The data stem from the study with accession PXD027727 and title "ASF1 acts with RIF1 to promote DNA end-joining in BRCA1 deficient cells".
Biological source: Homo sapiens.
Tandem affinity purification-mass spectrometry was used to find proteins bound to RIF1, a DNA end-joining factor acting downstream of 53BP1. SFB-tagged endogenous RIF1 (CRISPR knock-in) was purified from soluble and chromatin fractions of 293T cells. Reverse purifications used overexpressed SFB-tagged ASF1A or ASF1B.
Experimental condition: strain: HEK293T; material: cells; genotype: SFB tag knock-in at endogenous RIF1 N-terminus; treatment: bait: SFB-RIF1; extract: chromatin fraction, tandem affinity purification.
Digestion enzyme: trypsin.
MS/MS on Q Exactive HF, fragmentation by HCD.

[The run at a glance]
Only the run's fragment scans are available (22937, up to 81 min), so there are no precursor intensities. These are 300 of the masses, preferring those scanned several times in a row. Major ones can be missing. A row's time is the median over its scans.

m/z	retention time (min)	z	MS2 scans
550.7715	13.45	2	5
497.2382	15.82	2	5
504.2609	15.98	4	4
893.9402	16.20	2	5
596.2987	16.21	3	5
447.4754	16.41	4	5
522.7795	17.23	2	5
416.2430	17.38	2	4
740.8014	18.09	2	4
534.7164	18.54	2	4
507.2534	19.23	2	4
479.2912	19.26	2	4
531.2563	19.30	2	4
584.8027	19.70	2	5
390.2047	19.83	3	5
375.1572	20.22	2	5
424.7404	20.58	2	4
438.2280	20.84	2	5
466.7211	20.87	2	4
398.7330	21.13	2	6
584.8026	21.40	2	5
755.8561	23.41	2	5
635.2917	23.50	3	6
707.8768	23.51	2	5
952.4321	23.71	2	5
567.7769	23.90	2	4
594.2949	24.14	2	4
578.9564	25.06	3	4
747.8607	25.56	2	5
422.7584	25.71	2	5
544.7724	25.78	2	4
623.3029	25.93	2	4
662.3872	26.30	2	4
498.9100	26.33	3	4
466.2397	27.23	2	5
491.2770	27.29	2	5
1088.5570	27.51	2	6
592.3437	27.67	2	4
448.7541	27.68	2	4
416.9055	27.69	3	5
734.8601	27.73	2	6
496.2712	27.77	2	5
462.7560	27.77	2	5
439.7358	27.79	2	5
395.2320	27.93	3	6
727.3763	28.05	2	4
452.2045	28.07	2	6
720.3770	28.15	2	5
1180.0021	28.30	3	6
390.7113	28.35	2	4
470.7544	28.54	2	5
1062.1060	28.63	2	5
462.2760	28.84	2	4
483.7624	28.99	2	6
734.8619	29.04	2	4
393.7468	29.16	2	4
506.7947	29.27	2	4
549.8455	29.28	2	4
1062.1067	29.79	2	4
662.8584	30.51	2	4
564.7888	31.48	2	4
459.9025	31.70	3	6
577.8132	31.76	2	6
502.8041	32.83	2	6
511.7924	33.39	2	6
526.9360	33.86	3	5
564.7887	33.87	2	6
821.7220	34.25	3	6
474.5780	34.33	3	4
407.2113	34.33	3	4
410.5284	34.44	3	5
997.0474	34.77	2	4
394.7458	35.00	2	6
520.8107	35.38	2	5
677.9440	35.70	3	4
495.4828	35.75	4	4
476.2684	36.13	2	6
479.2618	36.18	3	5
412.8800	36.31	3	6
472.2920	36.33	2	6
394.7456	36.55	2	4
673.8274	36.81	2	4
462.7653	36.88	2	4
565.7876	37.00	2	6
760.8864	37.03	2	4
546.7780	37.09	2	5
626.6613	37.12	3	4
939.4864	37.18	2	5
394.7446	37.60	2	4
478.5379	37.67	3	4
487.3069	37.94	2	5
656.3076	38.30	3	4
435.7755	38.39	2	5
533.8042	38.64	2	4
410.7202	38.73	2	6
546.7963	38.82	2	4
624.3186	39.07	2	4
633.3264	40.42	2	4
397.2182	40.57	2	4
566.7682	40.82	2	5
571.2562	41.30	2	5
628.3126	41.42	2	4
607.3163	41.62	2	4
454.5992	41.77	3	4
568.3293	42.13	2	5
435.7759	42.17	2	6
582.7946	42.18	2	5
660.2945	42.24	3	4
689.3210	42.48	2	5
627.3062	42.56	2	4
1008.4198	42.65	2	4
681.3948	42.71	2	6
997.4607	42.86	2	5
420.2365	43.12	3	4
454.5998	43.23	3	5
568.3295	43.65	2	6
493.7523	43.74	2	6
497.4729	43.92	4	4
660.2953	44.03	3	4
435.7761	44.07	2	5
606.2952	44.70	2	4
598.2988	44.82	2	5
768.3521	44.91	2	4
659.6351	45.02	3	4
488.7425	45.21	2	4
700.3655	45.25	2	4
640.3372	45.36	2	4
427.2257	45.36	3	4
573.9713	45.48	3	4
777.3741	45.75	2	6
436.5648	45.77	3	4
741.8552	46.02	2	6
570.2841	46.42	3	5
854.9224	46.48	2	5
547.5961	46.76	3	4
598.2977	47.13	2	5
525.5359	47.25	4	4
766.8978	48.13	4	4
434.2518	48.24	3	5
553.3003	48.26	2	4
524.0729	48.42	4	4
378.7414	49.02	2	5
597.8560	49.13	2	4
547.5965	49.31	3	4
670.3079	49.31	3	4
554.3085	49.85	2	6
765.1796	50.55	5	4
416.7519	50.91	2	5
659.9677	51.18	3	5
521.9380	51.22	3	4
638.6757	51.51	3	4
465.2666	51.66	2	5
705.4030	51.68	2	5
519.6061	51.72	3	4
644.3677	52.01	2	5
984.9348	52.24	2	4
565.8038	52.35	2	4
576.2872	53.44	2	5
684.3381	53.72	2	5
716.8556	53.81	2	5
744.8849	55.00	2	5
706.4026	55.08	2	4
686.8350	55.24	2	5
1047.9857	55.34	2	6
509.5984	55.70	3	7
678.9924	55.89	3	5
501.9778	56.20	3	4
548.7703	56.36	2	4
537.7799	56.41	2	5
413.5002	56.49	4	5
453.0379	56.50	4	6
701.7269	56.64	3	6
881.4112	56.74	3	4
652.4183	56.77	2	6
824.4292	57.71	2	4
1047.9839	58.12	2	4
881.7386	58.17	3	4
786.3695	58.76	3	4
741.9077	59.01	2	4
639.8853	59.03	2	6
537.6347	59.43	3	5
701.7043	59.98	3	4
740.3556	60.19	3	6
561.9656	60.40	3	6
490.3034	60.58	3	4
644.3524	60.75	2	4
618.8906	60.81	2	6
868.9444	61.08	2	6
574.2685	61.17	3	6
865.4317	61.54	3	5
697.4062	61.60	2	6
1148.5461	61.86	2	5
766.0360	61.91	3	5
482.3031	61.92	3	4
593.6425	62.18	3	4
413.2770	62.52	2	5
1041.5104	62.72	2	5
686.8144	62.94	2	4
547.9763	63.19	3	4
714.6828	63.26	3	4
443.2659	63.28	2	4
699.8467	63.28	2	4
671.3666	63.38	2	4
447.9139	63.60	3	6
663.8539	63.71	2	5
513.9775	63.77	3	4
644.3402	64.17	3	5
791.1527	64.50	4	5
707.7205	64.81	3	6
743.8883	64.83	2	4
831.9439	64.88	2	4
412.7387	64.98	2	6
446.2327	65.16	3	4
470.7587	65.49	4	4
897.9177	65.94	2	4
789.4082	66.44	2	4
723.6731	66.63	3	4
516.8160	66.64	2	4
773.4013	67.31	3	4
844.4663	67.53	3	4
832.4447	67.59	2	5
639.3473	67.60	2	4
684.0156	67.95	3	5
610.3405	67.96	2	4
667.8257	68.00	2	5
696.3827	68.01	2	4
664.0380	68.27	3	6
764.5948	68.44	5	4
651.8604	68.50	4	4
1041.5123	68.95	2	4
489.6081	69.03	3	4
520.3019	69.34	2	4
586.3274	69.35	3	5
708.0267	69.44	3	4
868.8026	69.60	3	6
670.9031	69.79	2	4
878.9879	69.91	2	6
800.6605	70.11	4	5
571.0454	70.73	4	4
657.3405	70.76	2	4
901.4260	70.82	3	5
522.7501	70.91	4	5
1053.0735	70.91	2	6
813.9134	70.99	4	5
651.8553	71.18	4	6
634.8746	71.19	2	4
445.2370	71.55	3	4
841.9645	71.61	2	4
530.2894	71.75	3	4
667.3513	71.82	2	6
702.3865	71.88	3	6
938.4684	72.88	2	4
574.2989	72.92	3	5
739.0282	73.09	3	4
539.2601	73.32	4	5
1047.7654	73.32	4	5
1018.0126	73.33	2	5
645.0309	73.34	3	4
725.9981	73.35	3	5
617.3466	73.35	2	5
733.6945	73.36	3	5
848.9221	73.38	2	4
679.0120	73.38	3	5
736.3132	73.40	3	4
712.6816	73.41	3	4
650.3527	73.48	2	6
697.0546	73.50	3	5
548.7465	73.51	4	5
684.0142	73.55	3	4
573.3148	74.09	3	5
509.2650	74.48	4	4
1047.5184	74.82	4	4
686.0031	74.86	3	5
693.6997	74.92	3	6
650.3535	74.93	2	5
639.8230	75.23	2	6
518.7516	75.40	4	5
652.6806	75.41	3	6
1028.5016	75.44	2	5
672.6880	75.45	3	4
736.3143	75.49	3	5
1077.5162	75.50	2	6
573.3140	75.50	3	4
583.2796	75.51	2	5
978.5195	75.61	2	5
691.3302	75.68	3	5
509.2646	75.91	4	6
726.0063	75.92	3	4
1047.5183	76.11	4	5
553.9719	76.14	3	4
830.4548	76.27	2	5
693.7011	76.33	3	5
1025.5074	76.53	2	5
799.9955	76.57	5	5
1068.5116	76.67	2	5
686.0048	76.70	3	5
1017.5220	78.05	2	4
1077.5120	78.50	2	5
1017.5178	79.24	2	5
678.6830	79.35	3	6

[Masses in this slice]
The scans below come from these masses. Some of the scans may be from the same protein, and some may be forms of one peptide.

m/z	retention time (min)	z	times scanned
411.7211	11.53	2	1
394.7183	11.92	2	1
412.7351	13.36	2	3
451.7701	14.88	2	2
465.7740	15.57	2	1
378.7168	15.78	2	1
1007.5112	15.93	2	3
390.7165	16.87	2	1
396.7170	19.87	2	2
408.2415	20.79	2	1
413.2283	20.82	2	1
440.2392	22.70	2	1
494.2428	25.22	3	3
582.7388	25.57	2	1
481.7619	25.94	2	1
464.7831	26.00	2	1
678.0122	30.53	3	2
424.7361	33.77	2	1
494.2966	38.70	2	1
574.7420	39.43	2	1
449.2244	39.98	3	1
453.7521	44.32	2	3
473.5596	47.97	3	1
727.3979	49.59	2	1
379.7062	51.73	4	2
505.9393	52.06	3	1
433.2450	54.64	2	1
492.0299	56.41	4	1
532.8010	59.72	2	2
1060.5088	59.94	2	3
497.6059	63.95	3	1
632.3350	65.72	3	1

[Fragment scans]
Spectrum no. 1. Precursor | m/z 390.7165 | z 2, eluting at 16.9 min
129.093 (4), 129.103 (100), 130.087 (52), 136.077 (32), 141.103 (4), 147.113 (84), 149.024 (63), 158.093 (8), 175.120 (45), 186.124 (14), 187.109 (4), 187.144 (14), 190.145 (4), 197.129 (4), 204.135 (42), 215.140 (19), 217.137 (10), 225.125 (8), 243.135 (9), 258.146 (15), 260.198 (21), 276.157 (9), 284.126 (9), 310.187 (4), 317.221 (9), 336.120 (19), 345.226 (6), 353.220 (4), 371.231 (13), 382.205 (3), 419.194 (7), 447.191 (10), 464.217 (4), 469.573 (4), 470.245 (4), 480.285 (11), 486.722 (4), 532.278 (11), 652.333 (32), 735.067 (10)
Fragment ions: y_1 147.11; y_2 204.14; y_3 317.22; y_4 480.29; y_6 652.33; b_2 186.12; b_4 464.22; y_1-H2O 129.10; y_1-NH3 130.09; y_2-NH3 187.11; b_3-NH3 284.13; b_4-NH3 447.19; precursor-NH3++ 382.21; GDY internal 336.12; Imm-Y 136.08
Interpretation: KGDYLGK
ID confidence: secure, 99%
Other contenders: none
Source protein: CTP synthase 1 (CTPS1, P17812)

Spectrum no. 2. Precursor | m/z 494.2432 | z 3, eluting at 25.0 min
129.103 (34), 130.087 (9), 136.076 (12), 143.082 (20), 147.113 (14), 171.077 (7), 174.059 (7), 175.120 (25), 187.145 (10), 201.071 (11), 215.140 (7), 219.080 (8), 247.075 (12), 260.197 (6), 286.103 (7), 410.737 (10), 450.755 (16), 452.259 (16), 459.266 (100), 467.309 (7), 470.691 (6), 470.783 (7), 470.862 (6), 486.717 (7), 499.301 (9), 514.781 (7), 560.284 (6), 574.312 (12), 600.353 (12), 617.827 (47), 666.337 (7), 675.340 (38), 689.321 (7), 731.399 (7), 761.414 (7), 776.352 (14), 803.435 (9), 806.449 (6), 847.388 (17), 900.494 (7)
Fragment ions: y_1 147.11; y_9++ 574.31; y_10++ 617.83; y_11++ 675.34; b_2 247.08; y_1-H2O 129.10; y_1-NH3 130.09; y_11-H2O++ 666.34; a_2 219.08
Interpretation: MDSPFLELWQSK
ID confidence: probable, 85%
Other contenders: none
Source protein: Mechanosensitive cation channel TMEM63A (TMEM63A, O94886)

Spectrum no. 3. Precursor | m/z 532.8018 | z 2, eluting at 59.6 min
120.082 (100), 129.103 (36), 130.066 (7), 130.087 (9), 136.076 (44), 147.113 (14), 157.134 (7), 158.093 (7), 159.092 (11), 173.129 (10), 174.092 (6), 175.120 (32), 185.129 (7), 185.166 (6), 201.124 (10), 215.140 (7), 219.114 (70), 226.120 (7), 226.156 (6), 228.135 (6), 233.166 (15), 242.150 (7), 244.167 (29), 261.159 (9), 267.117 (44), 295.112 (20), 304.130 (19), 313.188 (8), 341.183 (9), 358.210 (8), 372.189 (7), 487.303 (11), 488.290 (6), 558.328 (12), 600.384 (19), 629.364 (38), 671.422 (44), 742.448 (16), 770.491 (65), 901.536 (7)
Fragment ions: y_1 175.12; y_4 487.30; y_5 600.38; y_6 671.42; y_7 770.49; y_8 901.54; b_2 295.11; y_1-NH3 158.09; a_2 267.12; ALQ internal 313.19; Imm-Y 136.08
Interpretation: YMVALQIAR
ID confidence: secure, 99%
Other contenders: none
Source protein: Transcription elongation factor SPT6 (SUPT6H, Q7KZ85)

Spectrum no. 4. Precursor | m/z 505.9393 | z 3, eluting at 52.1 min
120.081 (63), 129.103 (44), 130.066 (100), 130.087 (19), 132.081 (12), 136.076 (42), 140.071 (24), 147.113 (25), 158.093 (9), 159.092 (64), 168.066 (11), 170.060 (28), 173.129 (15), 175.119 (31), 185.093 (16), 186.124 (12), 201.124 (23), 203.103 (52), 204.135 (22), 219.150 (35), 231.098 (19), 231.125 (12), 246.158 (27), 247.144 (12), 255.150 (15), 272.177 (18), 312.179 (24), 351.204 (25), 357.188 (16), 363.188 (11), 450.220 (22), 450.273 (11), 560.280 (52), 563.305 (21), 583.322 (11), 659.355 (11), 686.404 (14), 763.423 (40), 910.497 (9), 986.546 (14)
Fragment ions: y_1 147.11; y_2 204.14; y_3 351.20; y_4 450.27; y_6 686.40; y_9 986.55; b_2 231.10; y_1-H2O 129.10; y_1-NH3 130.09; y_2-H2O 186.12; a_2 203.10; Imm-F 120.08; Imm-W 159.09
Interpretation: TEWLDGKHVVFGK
ID confidence: secure, 99%
Other contenders: none
Source protein: Peptidyl-prolyl cis-trans isomerase A (PPIA, P62937)

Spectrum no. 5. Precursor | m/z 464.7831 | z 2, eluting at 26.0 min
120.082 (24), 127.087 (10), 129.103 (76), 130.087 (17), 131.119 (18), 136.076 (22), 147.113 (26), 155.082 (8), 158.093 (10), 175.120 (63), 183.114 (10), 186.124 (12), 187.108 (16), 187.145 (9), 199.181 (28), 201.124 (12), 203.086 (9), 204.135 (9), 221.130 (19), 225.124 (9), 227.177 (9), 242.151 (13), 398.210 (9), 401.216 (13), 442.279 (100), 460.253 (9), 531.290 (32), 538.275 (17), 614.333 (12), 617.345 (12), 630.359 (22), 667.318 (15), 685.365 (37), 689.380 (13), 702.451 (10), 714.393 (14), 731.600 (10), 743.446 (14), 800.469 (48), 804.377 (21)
Fragment ions: y_1 175.12; y_4 460.25; y_5 531.29; y_6 630.36; y_7 743.45; y_8 800.47; b_2 186.12; y_1-NH3 158.09
Interpretation: KGLVAVGER
ID confidence: secure, 99%
Other contenders: none
Source protein: Protein SON (SON, P18583)

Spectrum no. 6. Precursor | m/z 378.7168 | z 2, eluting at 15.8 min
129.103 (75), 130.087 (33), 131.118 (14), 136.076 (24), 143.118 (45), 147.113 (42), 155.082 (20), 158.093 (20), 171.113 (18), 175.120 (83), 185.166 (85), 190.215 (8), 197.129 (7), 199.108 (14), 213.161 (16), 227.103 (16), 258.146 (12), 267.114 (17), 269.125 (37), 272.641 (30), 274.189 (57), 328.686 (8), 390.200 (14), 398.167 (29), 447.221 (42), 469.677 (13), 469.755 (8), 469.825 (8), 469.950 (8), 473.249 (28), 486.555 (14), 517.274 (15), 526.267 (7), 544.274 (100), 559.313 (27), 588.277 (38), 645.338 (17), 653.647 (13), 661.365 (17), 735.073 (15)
Fragment ions: y_1 147.11; y_3 390.20; y_4 447.22; y_5 544.27; y_5++ 272.64; b_2 213.16; y_1-H2O 129.10; y_1-NH3 130.09; y_2-H2O 258.15; y_5-H2O 526.27; a_2 185.17; PGN internal 269.13; PGNE internal 398.17
Interpretation: IVPGNEK
ID confidence: secure, 98%
Other contenders: none
Source protein: Deoxynucleotidyltransferase terminal-interacting protein 2 (DNTTIP2, Q5QJE6)

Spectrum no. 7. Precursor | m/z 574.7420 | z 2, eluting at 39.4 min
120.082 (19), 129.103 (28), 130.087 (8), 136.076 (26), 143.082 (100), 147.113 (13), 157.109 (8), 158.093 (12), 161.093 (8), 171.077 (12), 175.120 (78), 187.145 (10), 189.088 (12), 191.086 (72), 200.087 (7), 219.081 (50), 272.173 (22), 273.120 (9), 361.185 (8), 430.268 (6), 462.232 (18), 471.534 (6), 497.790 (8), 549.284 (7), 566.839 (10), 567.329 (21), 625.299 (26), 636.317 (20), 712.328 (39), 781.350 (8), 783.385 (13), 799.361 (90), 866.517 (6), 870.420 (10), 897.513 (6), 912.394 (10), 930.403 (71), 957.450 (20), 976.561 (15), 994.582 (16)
Fragment ions: y_1 175.12; y_3 361.19; y_4 462.23; y_5 625.30; y_6 712.33; y_7 799.36; y_8 930.40; b_2 219.08; y_1-H2O 157.11; y_1-NH3 158.09; y_2-NH3 273.12; y_7-H2O 781.35; y_8-H2O 912.39; a_2 191.09; Imm-Y 136.08
Interpretation: SMMSSYTADR
ID confidence: secure, 99%
Other contenders: none
Source protein: Protein SON (SON, P18583)

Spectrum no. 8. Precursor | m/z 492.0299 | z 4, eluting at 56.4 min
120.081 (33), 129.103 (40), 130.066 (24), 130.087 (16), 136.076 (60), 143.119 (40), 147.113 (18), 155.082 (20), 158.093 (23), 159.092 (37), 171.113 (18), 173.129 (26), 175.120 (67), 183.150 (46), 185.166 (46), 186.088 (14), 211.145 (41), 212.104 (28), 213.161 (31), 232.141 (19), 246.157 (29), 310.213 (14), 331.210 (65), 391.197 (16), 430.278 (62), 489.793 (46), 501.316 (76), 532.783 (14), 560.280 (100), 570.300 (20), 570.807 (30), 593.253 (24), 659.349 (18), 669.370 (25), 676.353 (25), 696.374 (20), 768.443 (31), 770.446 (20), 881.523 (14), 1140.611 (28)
Fragment ions: y_1 175.12; y_2 232.14; y_3 331.21; y_4 430.28; y_5 501.32; b_11 1140.61; b_11++ 570.81; b_14++ 676.35; y_1-NH3 158.09; PGG internal 212.10
Interpretation: DSDKRPSLGLAPGGLAVVGR
ID confidence: probable, 90%
Other contenders: none
Source protein: Protein Wiz (WIZ, O95785)

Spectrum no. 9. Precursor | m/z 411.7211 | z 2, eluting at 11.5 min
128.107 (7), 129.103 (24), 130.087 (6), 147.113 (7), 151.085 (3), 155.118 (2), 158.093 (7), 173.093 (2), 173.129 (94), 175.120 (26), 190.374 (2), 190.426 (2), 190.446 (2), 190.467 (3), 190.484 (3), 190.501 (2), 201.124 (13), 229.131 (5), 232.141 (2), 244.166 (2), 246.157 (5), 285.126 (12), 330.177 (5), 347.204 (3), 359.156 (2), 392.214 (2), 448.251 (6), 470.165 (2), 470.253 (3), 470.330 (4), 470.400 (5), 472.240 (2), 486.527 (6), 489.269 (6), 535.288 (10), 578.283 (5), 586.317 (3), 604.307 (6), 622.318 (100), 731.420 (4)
Fragment ions: y_1 175.12; y_2 246.16; y_3 347.20; y_4 448.25; y_5 535.29; y_6 622.32; b_2 201.12; y_1-NH3 158.09; y_2-NH3 229.13; y_3-NH3 330.18; y_6-H2O 604.31; a_2 173.13; TA internal 173.09
Interpretation: TVSSTTAR
ID confidence: secure, 99%
Other contenders: none
Source protein: Disks large-associated protein 5 (DLGAP5, Q15398)

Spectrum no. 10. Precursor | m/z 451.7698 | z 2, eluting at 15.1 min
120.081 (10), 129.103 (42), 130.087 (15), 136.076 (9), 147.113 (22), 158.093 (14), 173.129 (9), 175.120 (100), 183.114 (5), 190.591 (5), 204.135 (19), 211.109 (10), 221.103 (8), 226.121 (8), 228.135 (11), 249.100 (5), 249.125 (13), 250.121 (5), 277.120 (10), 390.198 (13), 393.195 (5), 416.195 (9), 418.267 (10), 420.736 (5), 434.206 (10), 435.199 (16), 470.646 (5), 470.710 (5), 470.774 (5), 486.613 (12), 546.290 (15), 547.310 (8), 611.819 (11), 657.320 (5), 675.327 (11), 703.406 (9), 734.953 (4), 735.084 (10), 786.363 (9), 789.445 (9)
Fragment ions: y_1 147.11; y_4 418.27; y_5 547.31; y_7 789.45; b_2 228.14; y_1-H2O 129.10; y_1-NH3 130.09; b_2-NH3 211.11
Interpretation: LNKELASK
ID confidence: secure, 99%
Other contenders: none
Source protein: Structural maintenance of chromosomes protein 1A (SMC1A, Q14683)

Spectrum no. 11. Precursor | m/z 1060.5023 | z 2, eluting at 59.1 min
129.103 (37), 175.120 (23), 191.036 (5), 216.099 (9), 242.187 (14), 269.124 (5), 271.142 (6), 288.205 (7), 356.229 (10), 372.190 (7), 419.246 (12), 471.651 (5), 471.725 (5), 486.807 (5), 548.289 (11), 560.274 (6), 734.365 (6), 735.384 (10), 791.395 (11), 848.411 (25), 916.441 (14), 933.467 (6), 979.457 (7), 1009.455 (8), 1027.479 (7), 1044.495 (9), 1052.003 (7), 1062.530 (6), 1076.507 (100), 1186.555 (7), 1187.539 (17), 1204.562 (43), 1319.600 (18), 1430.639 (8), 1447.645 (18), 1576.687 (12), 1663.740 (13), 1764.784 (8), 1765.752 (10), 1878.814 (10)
Fragment ions: y_1 175.12; y_2 288.21; y_3 419.25; y_4 548.29; y_5 734.37; y_6 791.40; y_7 848.41; y_8 979.46; y_9 1076.51; y_10 1204.56; y_11 1319.60; y_12 1447.65; y_13 1576.69; y_14 1663.74; y_15 1764.78; y_16 1878.81; b_2 242.19; b_3 356.23; b_8 916.44; b_9 1044.50; y_10-H2O 1186.56; y_10-NH3 1187.54; y_12-NH3 1430.64; b_9-NH3 1027.48; precursor-NH3++ 1052.00; NT internal 216.10
Interpretation: LKNTSEQDQPMGGWEMIR
ID confidence: secure, 99%
Other contenders: none
Source protein: Lamin-B1 (LMNB1, P20700)

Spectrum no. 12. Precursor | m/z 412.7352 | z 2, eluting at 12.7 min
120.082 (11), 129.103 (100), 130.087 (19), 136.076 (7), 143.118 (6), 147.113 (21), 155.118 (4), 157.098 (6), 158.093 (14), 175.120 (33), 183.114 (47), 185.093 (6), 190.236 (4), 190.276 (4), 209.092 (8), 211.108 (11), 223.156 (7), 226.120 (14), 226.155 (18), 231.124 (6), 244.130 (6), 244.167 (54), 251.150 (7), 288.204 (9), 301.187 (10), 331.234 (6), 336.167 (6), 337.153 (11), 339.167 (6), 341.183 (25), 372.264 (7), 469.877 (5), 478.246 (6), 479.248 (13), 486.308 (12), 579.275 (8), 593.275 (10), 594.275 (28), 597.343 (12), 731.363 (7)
Fragment ions: y_1 147.11; y_2 244.17; y_3 372.26; y_4 486.31; b_2 211.11; b_3 339.17; y_1-H2O 129.10; y_1-NH3 130.09; y_2-H2O 226.16; y_5-NH3 597.34; a_2 183.11
Interpretation: (pyro)-QVQNKPK
ID confidence: secure, 99%
Other contenders: none
Source protein: Cell division cycle protein 27 homolog (CDC27, P30260)

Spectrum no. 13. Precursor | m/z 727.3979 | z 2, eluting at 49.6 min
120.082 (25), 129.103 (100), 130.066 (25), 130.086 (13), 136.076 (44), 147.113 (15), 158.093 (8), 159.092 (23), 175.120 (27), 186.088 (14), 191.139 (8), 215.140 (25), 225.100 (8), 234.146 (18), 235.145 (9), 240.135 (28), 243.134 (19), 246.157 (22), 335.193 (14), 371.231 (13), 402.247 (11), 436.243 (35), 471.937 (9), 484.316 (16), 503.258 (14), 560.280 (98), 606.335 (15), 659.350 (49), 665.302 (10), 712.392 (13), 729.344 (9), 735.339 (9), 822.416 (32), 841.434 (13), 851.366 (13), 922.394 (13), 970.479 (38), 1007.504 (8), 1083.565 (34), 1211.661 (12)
Fragment ions: y_1 147.11; y_2 234.15; y_3 335.19; y_4 436.24; y_6 712.39; y_7 841.43; y_8 970.48; y_9 1083.57; y_10 1211.66; y_10++ 606.34; b_2 243.13; b_3 371.23; b_4 484.32; y_1-H2O 129.10; y_1-NH3 130.09; a_2 215.14; Imm-Y 136.08
Interpretation: IEKLEEYITTSK
ID confidence: secure, 99%
Other contenders: none
Source protein: Structural maintenance of chromosomes protein 1A (SMC1A, Q14683)

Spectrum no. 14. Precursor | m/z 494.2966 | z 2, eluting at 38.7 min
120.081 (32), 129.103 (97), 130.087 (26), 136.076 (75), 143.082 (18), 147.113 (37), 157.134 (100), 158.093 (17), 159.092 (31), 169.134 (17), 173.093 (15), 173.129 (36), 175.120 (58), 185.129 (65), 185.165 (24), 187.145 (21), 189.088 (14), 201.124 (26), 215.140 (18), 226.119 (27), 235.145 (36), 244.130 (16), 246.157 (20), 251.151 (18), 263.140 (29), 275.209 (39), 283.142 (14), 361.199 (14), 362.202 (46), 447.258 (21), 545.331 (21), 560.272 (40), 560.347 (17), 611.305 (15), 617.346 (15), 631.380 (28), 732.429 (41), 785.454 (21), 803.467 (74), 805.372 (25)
Fragment ions: y_1 147.11; y_2 275.21; y_4 447.26; y_5 560.35; y_6 631.38; y_7 732.43; y_8 803.47; b_2 185.13; y_1-H2O 129.10; y_1-NH3 130.09; y_8-H2O 785.45; a_2 157.13; ATA-H2O internal 226.12; ATA internal 244.13
Interpretation: ALATALGDKK
ID confidence: secure, 99%
Other contenders: none
Source protein: Lamin-B1 (LMNB1, P20700)

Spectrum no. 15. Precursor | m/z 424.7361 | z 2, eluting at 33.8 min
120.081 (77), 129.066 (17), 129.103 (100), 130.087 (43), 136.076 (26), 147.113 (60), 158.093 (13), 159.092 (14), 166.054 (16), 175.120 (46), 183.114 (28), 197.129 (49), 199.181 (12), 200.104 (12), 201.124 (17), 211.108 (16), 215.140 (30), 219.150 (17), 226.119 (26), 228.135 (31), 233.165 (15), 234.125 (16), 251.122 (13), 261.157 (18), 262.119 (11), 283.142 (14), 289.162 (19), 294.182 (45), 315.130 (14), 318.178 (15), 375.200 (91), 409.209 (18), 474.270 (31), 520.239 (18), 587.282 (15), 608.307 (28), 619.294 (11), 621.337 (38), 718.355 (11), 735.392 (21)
Fragment ions: y_1 147.11; y_2 261.16; y_3 318.18; y_6 621.34; b_2 228.14; b_3 375.20; b_4 474.27; y_1-H2O 129.10; y_1-NH3 130.09; y_7-NH3 718.36; b_2-NH3 211.11; NF-CO internal 234.13; NF internal 262.12; Imm-F 120.08
Interpretation: INFVGGNK
ID confidence: secure, 99%
Other contenders: none
Source protein: Zinc finger RNA-binding protein (ZFR, Q96KR1)

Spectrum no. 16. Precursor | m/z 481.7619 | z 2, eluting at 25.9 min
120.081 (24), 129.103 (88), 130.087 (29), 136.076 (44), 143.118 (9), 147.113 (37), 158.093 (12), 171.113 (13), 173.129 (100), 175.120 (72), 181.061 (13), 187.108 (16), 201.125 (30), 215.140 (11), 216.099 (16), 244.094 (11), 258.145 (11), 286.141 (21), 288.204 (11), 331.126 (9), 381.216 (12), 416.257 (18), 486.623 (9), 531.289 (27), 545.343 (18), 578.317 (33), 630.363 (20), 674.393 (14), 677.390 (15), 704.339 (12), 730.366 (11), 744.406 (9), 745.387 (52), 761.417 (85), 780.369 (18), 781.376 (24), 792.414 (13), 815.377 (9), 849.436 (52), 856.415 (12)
Fragment ions: y_1 147.11; y_6 578.32; y_7 677.39; y_8 792.41; y_9 849.44; b_2 171.11; b_3 286.14; y_1-H2O 129.10; y_1-NH3 130.09; a_2 143.12; a_3 258.15
Interpretation: IGDVSSSAVK
ID confidence: secure, 99%
Other contenders: none
Source protein: YTH domain-containing family protein 1 (YTHDF1, Q9BYJ9)

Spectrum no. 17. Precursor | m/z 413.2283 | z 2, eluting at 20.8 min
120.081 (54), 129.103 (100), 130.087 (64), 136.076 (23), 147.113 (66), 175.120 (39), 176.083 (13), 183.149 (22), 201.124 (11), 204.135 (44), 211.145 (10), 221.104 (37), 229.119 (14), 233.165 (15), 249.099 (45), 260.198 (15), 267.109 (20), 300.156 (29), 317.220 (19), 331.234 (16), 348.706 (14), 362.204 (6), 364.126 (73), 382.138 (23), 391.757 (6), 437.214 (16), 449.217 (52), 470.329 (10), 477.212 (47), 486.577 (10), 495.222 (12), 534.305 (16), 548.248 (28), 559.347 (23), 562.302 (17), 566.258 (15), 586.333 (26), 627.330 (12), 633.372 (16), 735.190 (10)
Fragment ions: y_1 147.11; y_2 260.20; y_3 331.23; y_5 559.35; y_6++ 348.71; b_2 267.11; b_3 382.14; b_4 495.22; b_5 566.26; y_1-H2O 129.10; y_1-NH3 130.09; b_2-H2O 249.10; b_3-H2O 364.13; b_4-H2O 477.21; b_5-H2O 548.25; DI-CO internal 201.12; DI internal 229.12; DIA internal 300.16; HDIA internal 437.21
Interpretation: EHDIAIK
ID confidence: secure, 99%
Other contenders: none
Source protein: Cell division cycle protein 27 homolog (CDC27, P30260)

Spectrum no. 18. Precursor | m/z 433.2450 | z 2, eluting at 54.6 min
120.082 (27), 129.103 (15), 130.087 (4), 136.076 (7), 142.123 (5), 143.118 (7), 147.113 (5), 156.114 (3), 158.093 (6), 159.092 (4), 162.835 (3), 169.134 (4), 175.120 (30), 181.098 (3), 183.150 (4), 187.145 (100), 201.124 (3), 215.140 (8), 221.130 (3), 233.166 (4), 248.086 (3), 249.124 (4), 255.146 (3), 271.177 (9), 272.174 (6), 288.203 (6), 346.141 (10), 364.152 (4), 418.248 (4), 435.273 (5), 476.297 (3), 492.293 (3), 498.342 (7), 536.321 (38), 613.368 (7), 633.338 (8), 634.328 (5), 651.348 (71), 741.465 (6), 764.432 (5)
Fragment ions: y_1 175.12; y_2 288.20; y_3 435.27; y_4 536.32; y_5 651.35; y_6 764.43; b_2 215.14; y_1-NH3 158.09; y_2-NH3 271.18; y_3-NH3 418.25; y_5-H2O 633.34; y_5-NH3 634.33; a_2 187.15; TF-CO internal 221.13; TF internal 249.12; DTF-H2O internal 346.14; DTF internal 364.15; Imm-F 120.08
Interpretation: TLDTFLR
ID confidence: secure, 99%
Other contenders: none
Source protein: Transmembrane protein 209 (TMEM209, Q96SK2)

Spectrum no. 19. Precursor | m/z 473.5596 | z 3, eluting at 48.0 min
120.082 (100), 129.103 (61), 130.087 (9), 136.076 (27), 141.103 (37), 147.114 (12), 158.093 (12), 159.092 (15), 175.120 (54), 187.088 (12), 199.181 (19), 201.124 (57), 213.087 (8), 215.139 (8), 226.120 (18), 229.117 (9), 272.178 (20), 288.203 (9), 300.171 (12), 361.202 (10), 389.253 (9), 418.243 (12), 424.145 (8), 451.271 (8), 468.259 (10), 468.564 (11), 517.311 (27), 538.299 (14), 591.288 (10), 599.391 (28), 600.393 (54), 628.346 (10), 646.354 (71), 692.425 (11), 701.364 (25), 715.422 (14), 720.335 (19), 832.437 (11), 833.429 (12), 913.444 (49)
Fragment ions: y_1 175.12; y_2 288.20; y_3 451.27; y_4 538.30; y_5 701.36; y_7 913.44; y_1-NH3 158.09; Imm-F 120.08; Imm-Y 136.08
Interpretation: FDDKPDYSYLR
ID confidence: secure, 98%
Other contenders: none
Source protein: Casein kinase I isoform epsilon (CSNK1E, P49674) (or a close relative)
Looks chimeric with: LWEVATAR [z=2] - b_2 300.17; y_4 418.24; y_5 517.31; y_6 646.35; y_7 832.44

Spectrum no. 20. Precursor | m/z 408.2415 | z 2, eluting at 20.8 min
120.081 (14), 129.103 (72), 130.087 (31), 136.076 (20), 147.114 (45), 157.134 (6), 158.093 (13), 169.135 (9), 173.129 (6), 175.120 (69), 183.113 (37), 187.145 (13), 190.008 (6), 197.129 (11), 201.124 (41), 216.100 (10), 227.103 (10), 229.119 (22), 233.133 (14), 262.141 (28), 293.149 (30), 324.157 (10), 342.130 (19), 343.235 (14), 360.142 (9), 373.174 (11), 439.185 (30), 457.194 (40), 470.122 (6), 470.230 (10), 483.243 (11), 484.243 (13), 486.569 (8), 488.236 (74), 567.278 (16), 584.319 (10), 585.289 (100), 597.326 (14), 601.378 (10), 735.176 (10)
Fragment ions: -
Interpretation: no reliable match

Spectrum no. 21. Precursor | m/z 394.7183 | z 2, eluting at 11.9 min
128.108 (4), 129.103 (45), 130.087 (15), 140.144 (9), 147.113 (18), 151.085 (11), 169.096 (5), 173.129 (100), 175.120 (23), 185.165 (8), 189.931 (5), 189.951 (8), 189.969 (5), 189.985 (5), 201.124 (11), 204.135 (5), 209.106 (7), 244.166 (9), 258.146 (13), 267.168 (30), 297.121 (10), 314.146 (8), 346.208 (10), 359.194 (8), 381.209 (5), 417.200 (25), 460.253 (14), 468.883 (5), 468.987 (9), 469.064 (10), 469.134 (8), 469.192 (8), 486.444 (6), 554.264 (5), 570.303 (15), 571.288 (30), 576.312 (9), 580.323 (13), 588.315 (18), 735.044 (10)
Fragment ions: y_1 147.11; y_3 346.21; y_4 460.25; y_5 588.32; b_2 201.12; y_1-H2O 129.10; y_1-NH3 130.09; y_2-NH3 258.15; y_5-NH3 571.29; a_2 173.13; QNA internal 314.15
Interpretation: SLQNAQK
ID confidence: secure, 98%
Other contenders: none
Source protein: Structural maintenance of chromosomes protein 1A (SMC1A, Q14683)

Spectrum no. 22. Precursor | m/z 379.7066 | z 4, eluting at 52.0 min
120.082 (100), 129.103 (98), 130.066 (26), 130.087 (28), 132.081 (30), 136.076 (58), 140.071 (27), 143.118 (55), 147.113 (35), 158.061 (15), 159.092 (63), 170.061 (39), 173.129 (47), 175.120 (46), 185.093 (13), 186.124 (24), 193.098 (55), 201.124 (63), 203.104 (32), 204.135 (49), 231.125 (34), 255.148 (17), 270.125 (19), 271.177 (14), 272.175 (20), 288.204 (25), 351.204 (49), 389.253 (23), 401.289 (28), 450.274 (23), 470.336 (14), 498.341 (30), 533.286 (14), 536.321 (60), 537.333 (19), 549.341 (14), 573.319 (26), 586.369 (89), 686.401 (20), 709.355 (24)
Same neutral mass as scan 4, at another charge and at about the same time. Shared peaks include scan 4's y_1, y_2, y_3, y_4 and y_6.
Fragment ions: y_1 147.11; y_2 204.14; y_3 351.20; y_4 450.27; y_5 549.34; y_6 686.40; y_1-H2O 129.10; y_1-NH3 130.09; y_2-H2O 186.12; a_2 203.10; Imm-F 120.08; Imm-W 159.09
Interpretation: TEWLDGKHVVFGK
ID confidence: secure, 99%
Other contenders: none
Source protein: Peptidyl-prolyl cis-trans isomerase A (PPIA, P62937)

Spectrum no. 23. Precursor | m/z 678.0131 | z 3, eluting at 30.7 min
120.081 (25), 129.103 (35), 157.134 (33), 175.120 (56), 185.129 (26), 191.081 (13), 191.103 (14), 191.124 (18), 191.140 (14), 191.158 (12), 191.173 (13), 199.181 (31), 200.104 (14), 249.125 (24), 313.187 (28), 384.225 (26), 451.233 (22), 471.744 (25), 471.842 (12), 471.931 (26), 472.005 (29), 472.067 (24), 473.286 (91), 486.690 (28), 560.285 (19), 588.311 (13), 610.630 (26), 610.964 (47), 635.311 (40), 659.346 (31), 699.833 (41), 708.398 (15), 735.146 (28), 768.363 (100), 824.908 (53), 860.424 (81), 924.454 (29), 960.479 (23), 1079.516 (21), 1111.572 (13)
Fragment ions: y_1 175.12; y_4 473.29; y_5 588.31; y_10++ 635.31; y_11++ 699.83; y_12++ 768.36; y_13++ 824.91; y_14++ 860.42; y_15++ 924.45; b_2 185.13; b_3 313.19; b_4 384.23; a_2 157.13; AQ internal 200.10; ALHE internal 451.23
Interpretation: LAQALHEMREQHDAQVR
ID confidence: secure, 99%
Other contenders: none
Source protein: Lamin-B1 (LMNB1, P20700)

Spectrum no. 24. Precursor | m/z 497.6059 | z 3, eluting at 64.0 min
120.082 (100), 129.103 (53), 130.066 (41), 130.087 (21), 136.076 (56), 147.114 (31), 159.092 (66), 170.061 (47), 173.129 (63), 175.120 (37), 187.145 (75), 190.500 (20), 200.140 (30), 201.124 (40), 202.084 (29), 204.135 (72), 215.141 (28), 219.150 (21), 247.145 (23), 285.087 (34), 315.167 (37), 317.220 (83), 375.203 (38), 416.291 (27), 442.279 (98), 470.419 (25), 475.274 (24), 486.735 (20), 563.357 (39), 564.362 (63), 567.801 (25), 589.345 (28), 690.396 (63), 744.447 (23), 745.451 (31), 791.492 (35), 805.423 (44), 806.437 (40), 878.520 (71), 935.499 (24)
Fragment ions: y_1 175.12; y_6 806.44; y_7 935.50; y_9++ 567.80; Imm-F 120.08
Interpretation: AATLAQELEKFNR
ID confidence: probable, 90%
Other contenders: none
Source protein: Structural maintenance of chromosomes protein 1A (SMC1A, Q14683)

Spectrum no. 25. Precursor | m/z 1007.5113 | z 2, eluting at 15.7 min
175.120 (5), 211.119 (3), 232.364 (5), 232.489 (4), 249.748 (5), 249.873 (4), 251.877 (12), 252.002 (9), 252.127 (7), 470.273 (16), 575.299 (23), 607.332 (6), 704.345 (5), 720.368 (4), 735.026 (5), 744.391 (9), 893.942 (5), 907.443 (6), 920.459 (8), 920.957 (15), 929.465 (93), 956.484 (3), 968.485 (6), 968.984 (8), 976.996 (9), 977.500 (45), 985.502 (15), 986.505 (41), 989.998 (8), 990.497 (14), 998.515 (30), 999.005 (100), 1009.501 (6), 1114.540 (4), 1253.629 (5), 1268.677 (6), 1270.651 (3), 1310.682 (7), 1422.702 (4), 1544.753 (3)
Fragment ions: -
Interpretation: unidentified

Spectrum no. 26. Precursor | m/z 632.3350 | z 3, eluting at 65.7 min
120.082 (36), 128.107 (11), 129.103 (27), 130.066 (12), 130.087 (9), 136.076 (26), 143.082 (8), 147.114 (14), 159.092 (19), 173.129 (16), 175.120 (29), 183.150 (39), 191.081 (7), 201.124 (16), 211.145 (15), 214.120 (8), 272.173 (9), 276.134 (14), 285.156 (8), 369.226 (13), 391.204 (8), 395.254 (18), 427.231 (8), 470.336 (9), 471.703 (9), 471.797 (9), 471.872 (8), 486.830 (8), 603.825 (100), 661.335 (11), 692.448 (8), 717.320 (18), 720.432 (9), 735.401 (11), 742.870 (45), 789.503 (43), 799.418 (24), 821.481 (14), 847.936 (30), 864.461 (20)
Fragment ions: y_1 147.11; b_2 143.08; b_3 214.12; b_4 285.16; b_6 427.23; y_1-H2O 129.10; y_1-NH3 130.09; Imm-F 120.08; Imm-W 159.09
Interpretation: AAAAAAAAAATAAWTGTTFTK
ID confidence: uncertain, 60%
Other contenders: none
Source protein: Zinc finger RNA-binding protein (ZFR, Q96KR1), if the peptide is right

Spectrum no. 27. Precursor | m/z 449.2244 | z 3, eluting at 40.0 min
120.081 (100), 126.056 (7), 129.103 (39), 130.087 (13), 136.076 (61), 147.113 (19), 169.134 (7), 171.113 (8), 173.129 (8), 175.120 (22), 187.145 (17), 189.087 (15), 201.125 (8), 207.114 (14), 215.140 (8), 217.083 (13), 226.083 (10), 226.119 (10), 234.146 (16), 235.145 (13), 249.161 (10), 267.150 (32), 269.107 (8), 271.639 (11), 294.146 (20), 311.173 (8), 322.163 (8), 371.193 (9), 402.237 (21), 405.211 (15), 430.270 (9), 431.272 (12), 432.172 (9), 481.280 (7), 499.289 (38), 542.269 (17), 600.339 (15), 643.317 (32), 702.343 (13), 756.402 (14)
Fragment ions: y_1 147.11; y_6 702.34; y_9++ 542.27; b_6++ 371.19; y_1-H2O 129.10; y_1-NH3 130.09; y_5-H2O++ 294.15; a_2 235.15; YMH internal 432.17; Imm-Y 136.08
Interpretation: VYMHLPQTDNK
ID confidence: probable, 90%
Other contenders: none
Source protein: DNA-directed RNA polymerase II subunit RPB1 (POLR2A, P24928)

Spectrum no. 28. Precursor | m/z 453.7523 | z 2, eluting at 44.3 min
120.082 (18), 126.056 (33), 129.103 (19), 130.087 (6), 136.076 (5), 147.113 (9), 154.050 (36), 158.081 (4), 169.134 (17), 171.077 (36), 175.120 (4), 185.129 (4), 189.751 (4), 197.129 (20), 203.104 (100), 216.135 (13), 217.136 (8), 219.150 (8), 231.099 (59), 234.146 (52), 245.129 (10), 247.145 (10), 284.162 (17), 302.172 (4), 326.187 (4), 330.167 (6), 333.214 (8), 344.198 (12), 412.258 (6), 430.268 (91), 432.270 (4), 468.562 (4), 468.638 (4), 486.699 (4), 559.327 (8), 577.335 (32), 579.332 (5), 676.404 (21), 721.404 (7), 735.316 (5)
Fragment ions: -
Interpretation: not identified

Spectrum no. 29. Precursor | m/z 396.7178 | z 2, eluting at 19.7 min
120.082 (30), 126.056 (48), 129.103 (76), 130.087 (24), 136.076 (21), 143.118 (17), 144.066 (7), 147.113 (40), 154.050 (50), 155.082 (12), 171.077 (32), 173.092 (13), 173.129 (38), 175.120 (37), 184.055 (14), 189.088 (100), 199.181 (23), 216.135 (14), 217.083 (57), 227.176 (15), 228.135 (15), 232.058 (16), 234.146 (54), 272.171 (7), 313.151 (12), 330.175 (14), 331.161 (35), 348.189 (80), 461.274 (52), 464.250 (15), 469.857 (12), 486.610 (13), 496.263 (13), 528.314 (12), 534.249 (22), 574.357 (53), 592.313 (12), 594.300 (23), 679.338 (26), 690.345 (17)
Fragment ions: y_1 147.11; y_4 464.25; y_5 592.31; y_6 679.34; y_1-H2O 129.10; y_1-NH3 130.09; a_2 173.13; Imm-Y 136.08
Interpretation: ISQGPYK
ID confidence: secure, 98%
Other contenders: none
Source protein: Transcription elongation factor SPT5 (SUPT5H, O00267)

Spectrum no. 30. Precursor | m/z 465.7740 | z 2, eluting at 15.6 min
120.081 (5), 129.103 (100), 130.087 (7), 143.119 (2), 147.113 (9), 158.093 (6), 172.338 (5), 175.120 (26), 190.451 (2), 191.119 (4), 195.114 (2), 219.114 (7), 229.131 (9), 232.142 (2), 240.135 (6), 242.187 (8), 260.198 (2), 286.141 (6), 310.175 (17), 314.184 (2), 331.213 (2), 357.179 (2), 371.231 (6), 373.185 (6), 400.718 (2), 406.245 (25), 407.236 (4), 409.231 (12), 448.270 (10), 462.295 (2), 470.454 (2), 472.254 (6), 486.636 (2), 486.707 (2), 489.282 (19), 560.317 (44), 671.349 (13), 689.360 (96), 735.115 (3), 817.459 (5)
Fragment ions: y_1 175.12; y_2 232.14; y_3 331.21; y_5 489.28; y_6 560.32; y_7 689.36; y_8 817.46; y_8++ 409.23; b_2 242.19; b_3 371.23; y_1-NH3 158.09; y_3-NH3 314.18; y_5-NH3 472.25; y_7-H2O 671.35; y_8-NH3++ 400.72
Interpretation: LKEAGTVGR
ID confidence: secure, 99%
Other contenders: none
Source protein: Ketosamine-3-kinase (FN3KRP, Q9HA64)

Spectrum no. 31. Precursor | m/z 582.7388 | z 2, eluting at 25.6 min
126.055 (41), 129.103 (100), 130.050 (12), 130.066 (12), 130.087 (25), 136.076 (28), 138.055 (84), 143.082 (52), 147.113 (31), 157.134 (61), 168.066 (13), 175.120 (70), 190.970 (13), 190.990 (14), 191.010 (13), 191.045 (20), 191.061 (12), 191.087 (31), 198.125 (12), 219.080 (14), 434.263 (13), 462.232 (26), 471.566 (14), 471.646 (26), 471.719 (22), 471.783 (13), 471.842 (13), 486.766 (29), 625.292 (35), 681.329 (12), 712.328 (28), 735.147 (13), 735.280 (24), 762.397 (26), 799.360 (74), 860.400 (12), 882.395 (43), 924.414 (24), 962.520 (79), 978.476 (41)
Compared with scan 7, the neutral mass is about 15.99 Da heavier. Shared peaks include scan 7's b_2, y_1, y_4, y_5, y_6 and y_7.
Fragment ions: y_1 175.12; y_4 462.23; y_5 625.29; y_6 712.33; y_7 799.36; b_2 219.08; y_8-CH4SO 882.40; a_2 191.09; Imm-Y 136.08
Interpretation: SMM(ox)SSYTADR
ID confidence: secure, 99%
Other contenders: none
Source protein: Protein SON (SON, P18583)

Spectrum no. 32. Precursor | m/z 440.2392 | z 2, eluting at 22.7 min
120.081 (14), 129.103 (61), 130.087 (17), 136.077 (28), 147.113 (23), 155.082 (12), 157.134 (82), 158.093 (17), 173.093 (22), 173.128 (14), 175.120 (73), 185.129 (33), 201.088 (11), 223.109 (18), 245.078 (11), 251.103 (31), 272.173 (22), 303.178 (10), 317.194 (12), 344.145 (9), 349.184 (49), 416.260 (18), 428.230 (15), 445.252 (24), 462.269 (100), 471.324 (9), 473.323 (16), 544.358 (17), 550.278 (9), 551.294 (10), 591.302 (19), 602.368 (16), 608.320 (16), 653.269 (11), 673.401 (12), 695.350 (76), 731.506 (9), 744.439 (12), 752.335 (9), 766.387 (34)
Fragment ions: y_1 175.12; y_3 317.19; y_4 445.25; y_5 608.32; y_6 695.35; y_7 766.39; b_2 185.13; y_1-NH3 158.09; y_4-NH3 428.23; a_2 157.13; SY-CO internal 223.11; SY internal 251.10; Imm-Y 136.08
Interpretation: LASYQAAR
ID confidence: secure, 99%
Other contenders: none
Source protein: Myc proto-oncogene protein (MYC, P01106)
Looks chimeric with: AEQDEAEKLQR [z=3] - b_2 201.09; y_2 303.18; y_3 416.26; y_4 544.36; y_5 673.40; y_6 744.44

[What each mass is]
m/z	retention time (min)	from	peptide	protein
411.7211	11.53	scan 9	TVSSTTAR	DLGAP5
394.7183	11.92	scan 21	SLQNAQK	SMC1A
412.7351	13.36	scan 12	(pyro)-QVQNKPK	CDC27
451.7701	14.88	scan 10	LNKELASK	SMC1A
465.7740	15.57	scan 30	LKEAGTVGR	FN3KRP
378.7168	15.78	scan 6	IVPGNEK	DNTTIP2
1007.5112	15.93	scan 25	unknown	-
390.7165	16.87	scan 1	KGDYLGK	CTPS1
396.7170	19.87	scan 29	ISQGPYK	SUPT5H
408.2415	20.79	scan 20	unknown	-
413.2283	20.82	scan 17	EHDIAIK	CDC27
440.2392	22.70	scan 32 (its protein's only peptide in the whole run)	LASYQAAR	MYC (rests on one peptide)
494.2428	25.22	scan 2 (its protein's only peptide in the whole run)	MDSPFLELWQSK	TMEM63A (rests on one peptide)
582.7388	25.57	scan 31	SMM(ox)SSYTADR	SON
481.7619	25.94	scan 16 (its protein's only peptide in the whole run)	IGDVSSSAVK	YTHDF1 (rests on one peptide)
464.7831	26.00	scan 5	KGLVAVGER	SON
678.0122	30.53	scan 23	LAQALHEMREQHDAQVR	LMNB1
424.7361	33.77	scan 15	INFVGGNK	ZFR
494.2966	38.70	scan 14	ALATALGDKK	LMNB1
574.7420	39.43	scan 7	SMMSSYTADR	SON
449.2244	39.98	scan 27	VYMHLPQTDNK	POLR2A
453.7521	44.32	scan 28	unknown	-
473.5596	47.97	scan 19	FDDKPDYSYLR	CSNK1E (or a close relative)
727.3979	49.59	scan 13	IEKLEEYITTSK	SMC1A
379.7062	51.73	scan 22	TEWLDGKHVVFGK	PPIA
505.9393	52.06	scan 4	TEWLDGKHVVFGK	PPIA
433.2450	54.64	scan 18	TLDTFLR	TMEM209
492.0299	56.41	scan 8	DSDKRPSLGLAPGGLAVVGR	WIZ
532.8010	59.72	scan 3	YMVALQIAR	SUPT6H
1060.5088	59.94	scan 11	LKNTSEQDQPMGGWEMIR	LMNB1
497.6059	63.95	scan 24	AATLAQELEKFNR	SMC1A
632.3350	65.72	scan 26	AAAAAAAAAATAAWTGTTFTK (uncertain)	ZFR, if the peptide is right

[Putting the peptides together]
- Scans 5, 7 and 31: 2 peptides of Protein SON (SON, P18583). These scans cover residues 1113-1122 and 2344-2352 of its 2426 residues.
- Scans 10, 13, 21 and 24: 4 peptides of Structural maintenance of chromosomes protein 1A (SMC1A, Q14683). These scans cover residues 238-245, 318-324, 386-398 and 435-446 of its 1233 residues.
- Scans 11, 14 and 23: 3 peptides of Lamin-B1 (LMNB1, P20700). These scans cover residues 148-157, 242-258 and 456-473 of its 586 residues.
- Scans 12 and 17: 2 peptides of Cell division cycle protein 27 homolog (CDC27, P30260). These scans cover residues 257-263 and 582-588 of its 824 residues.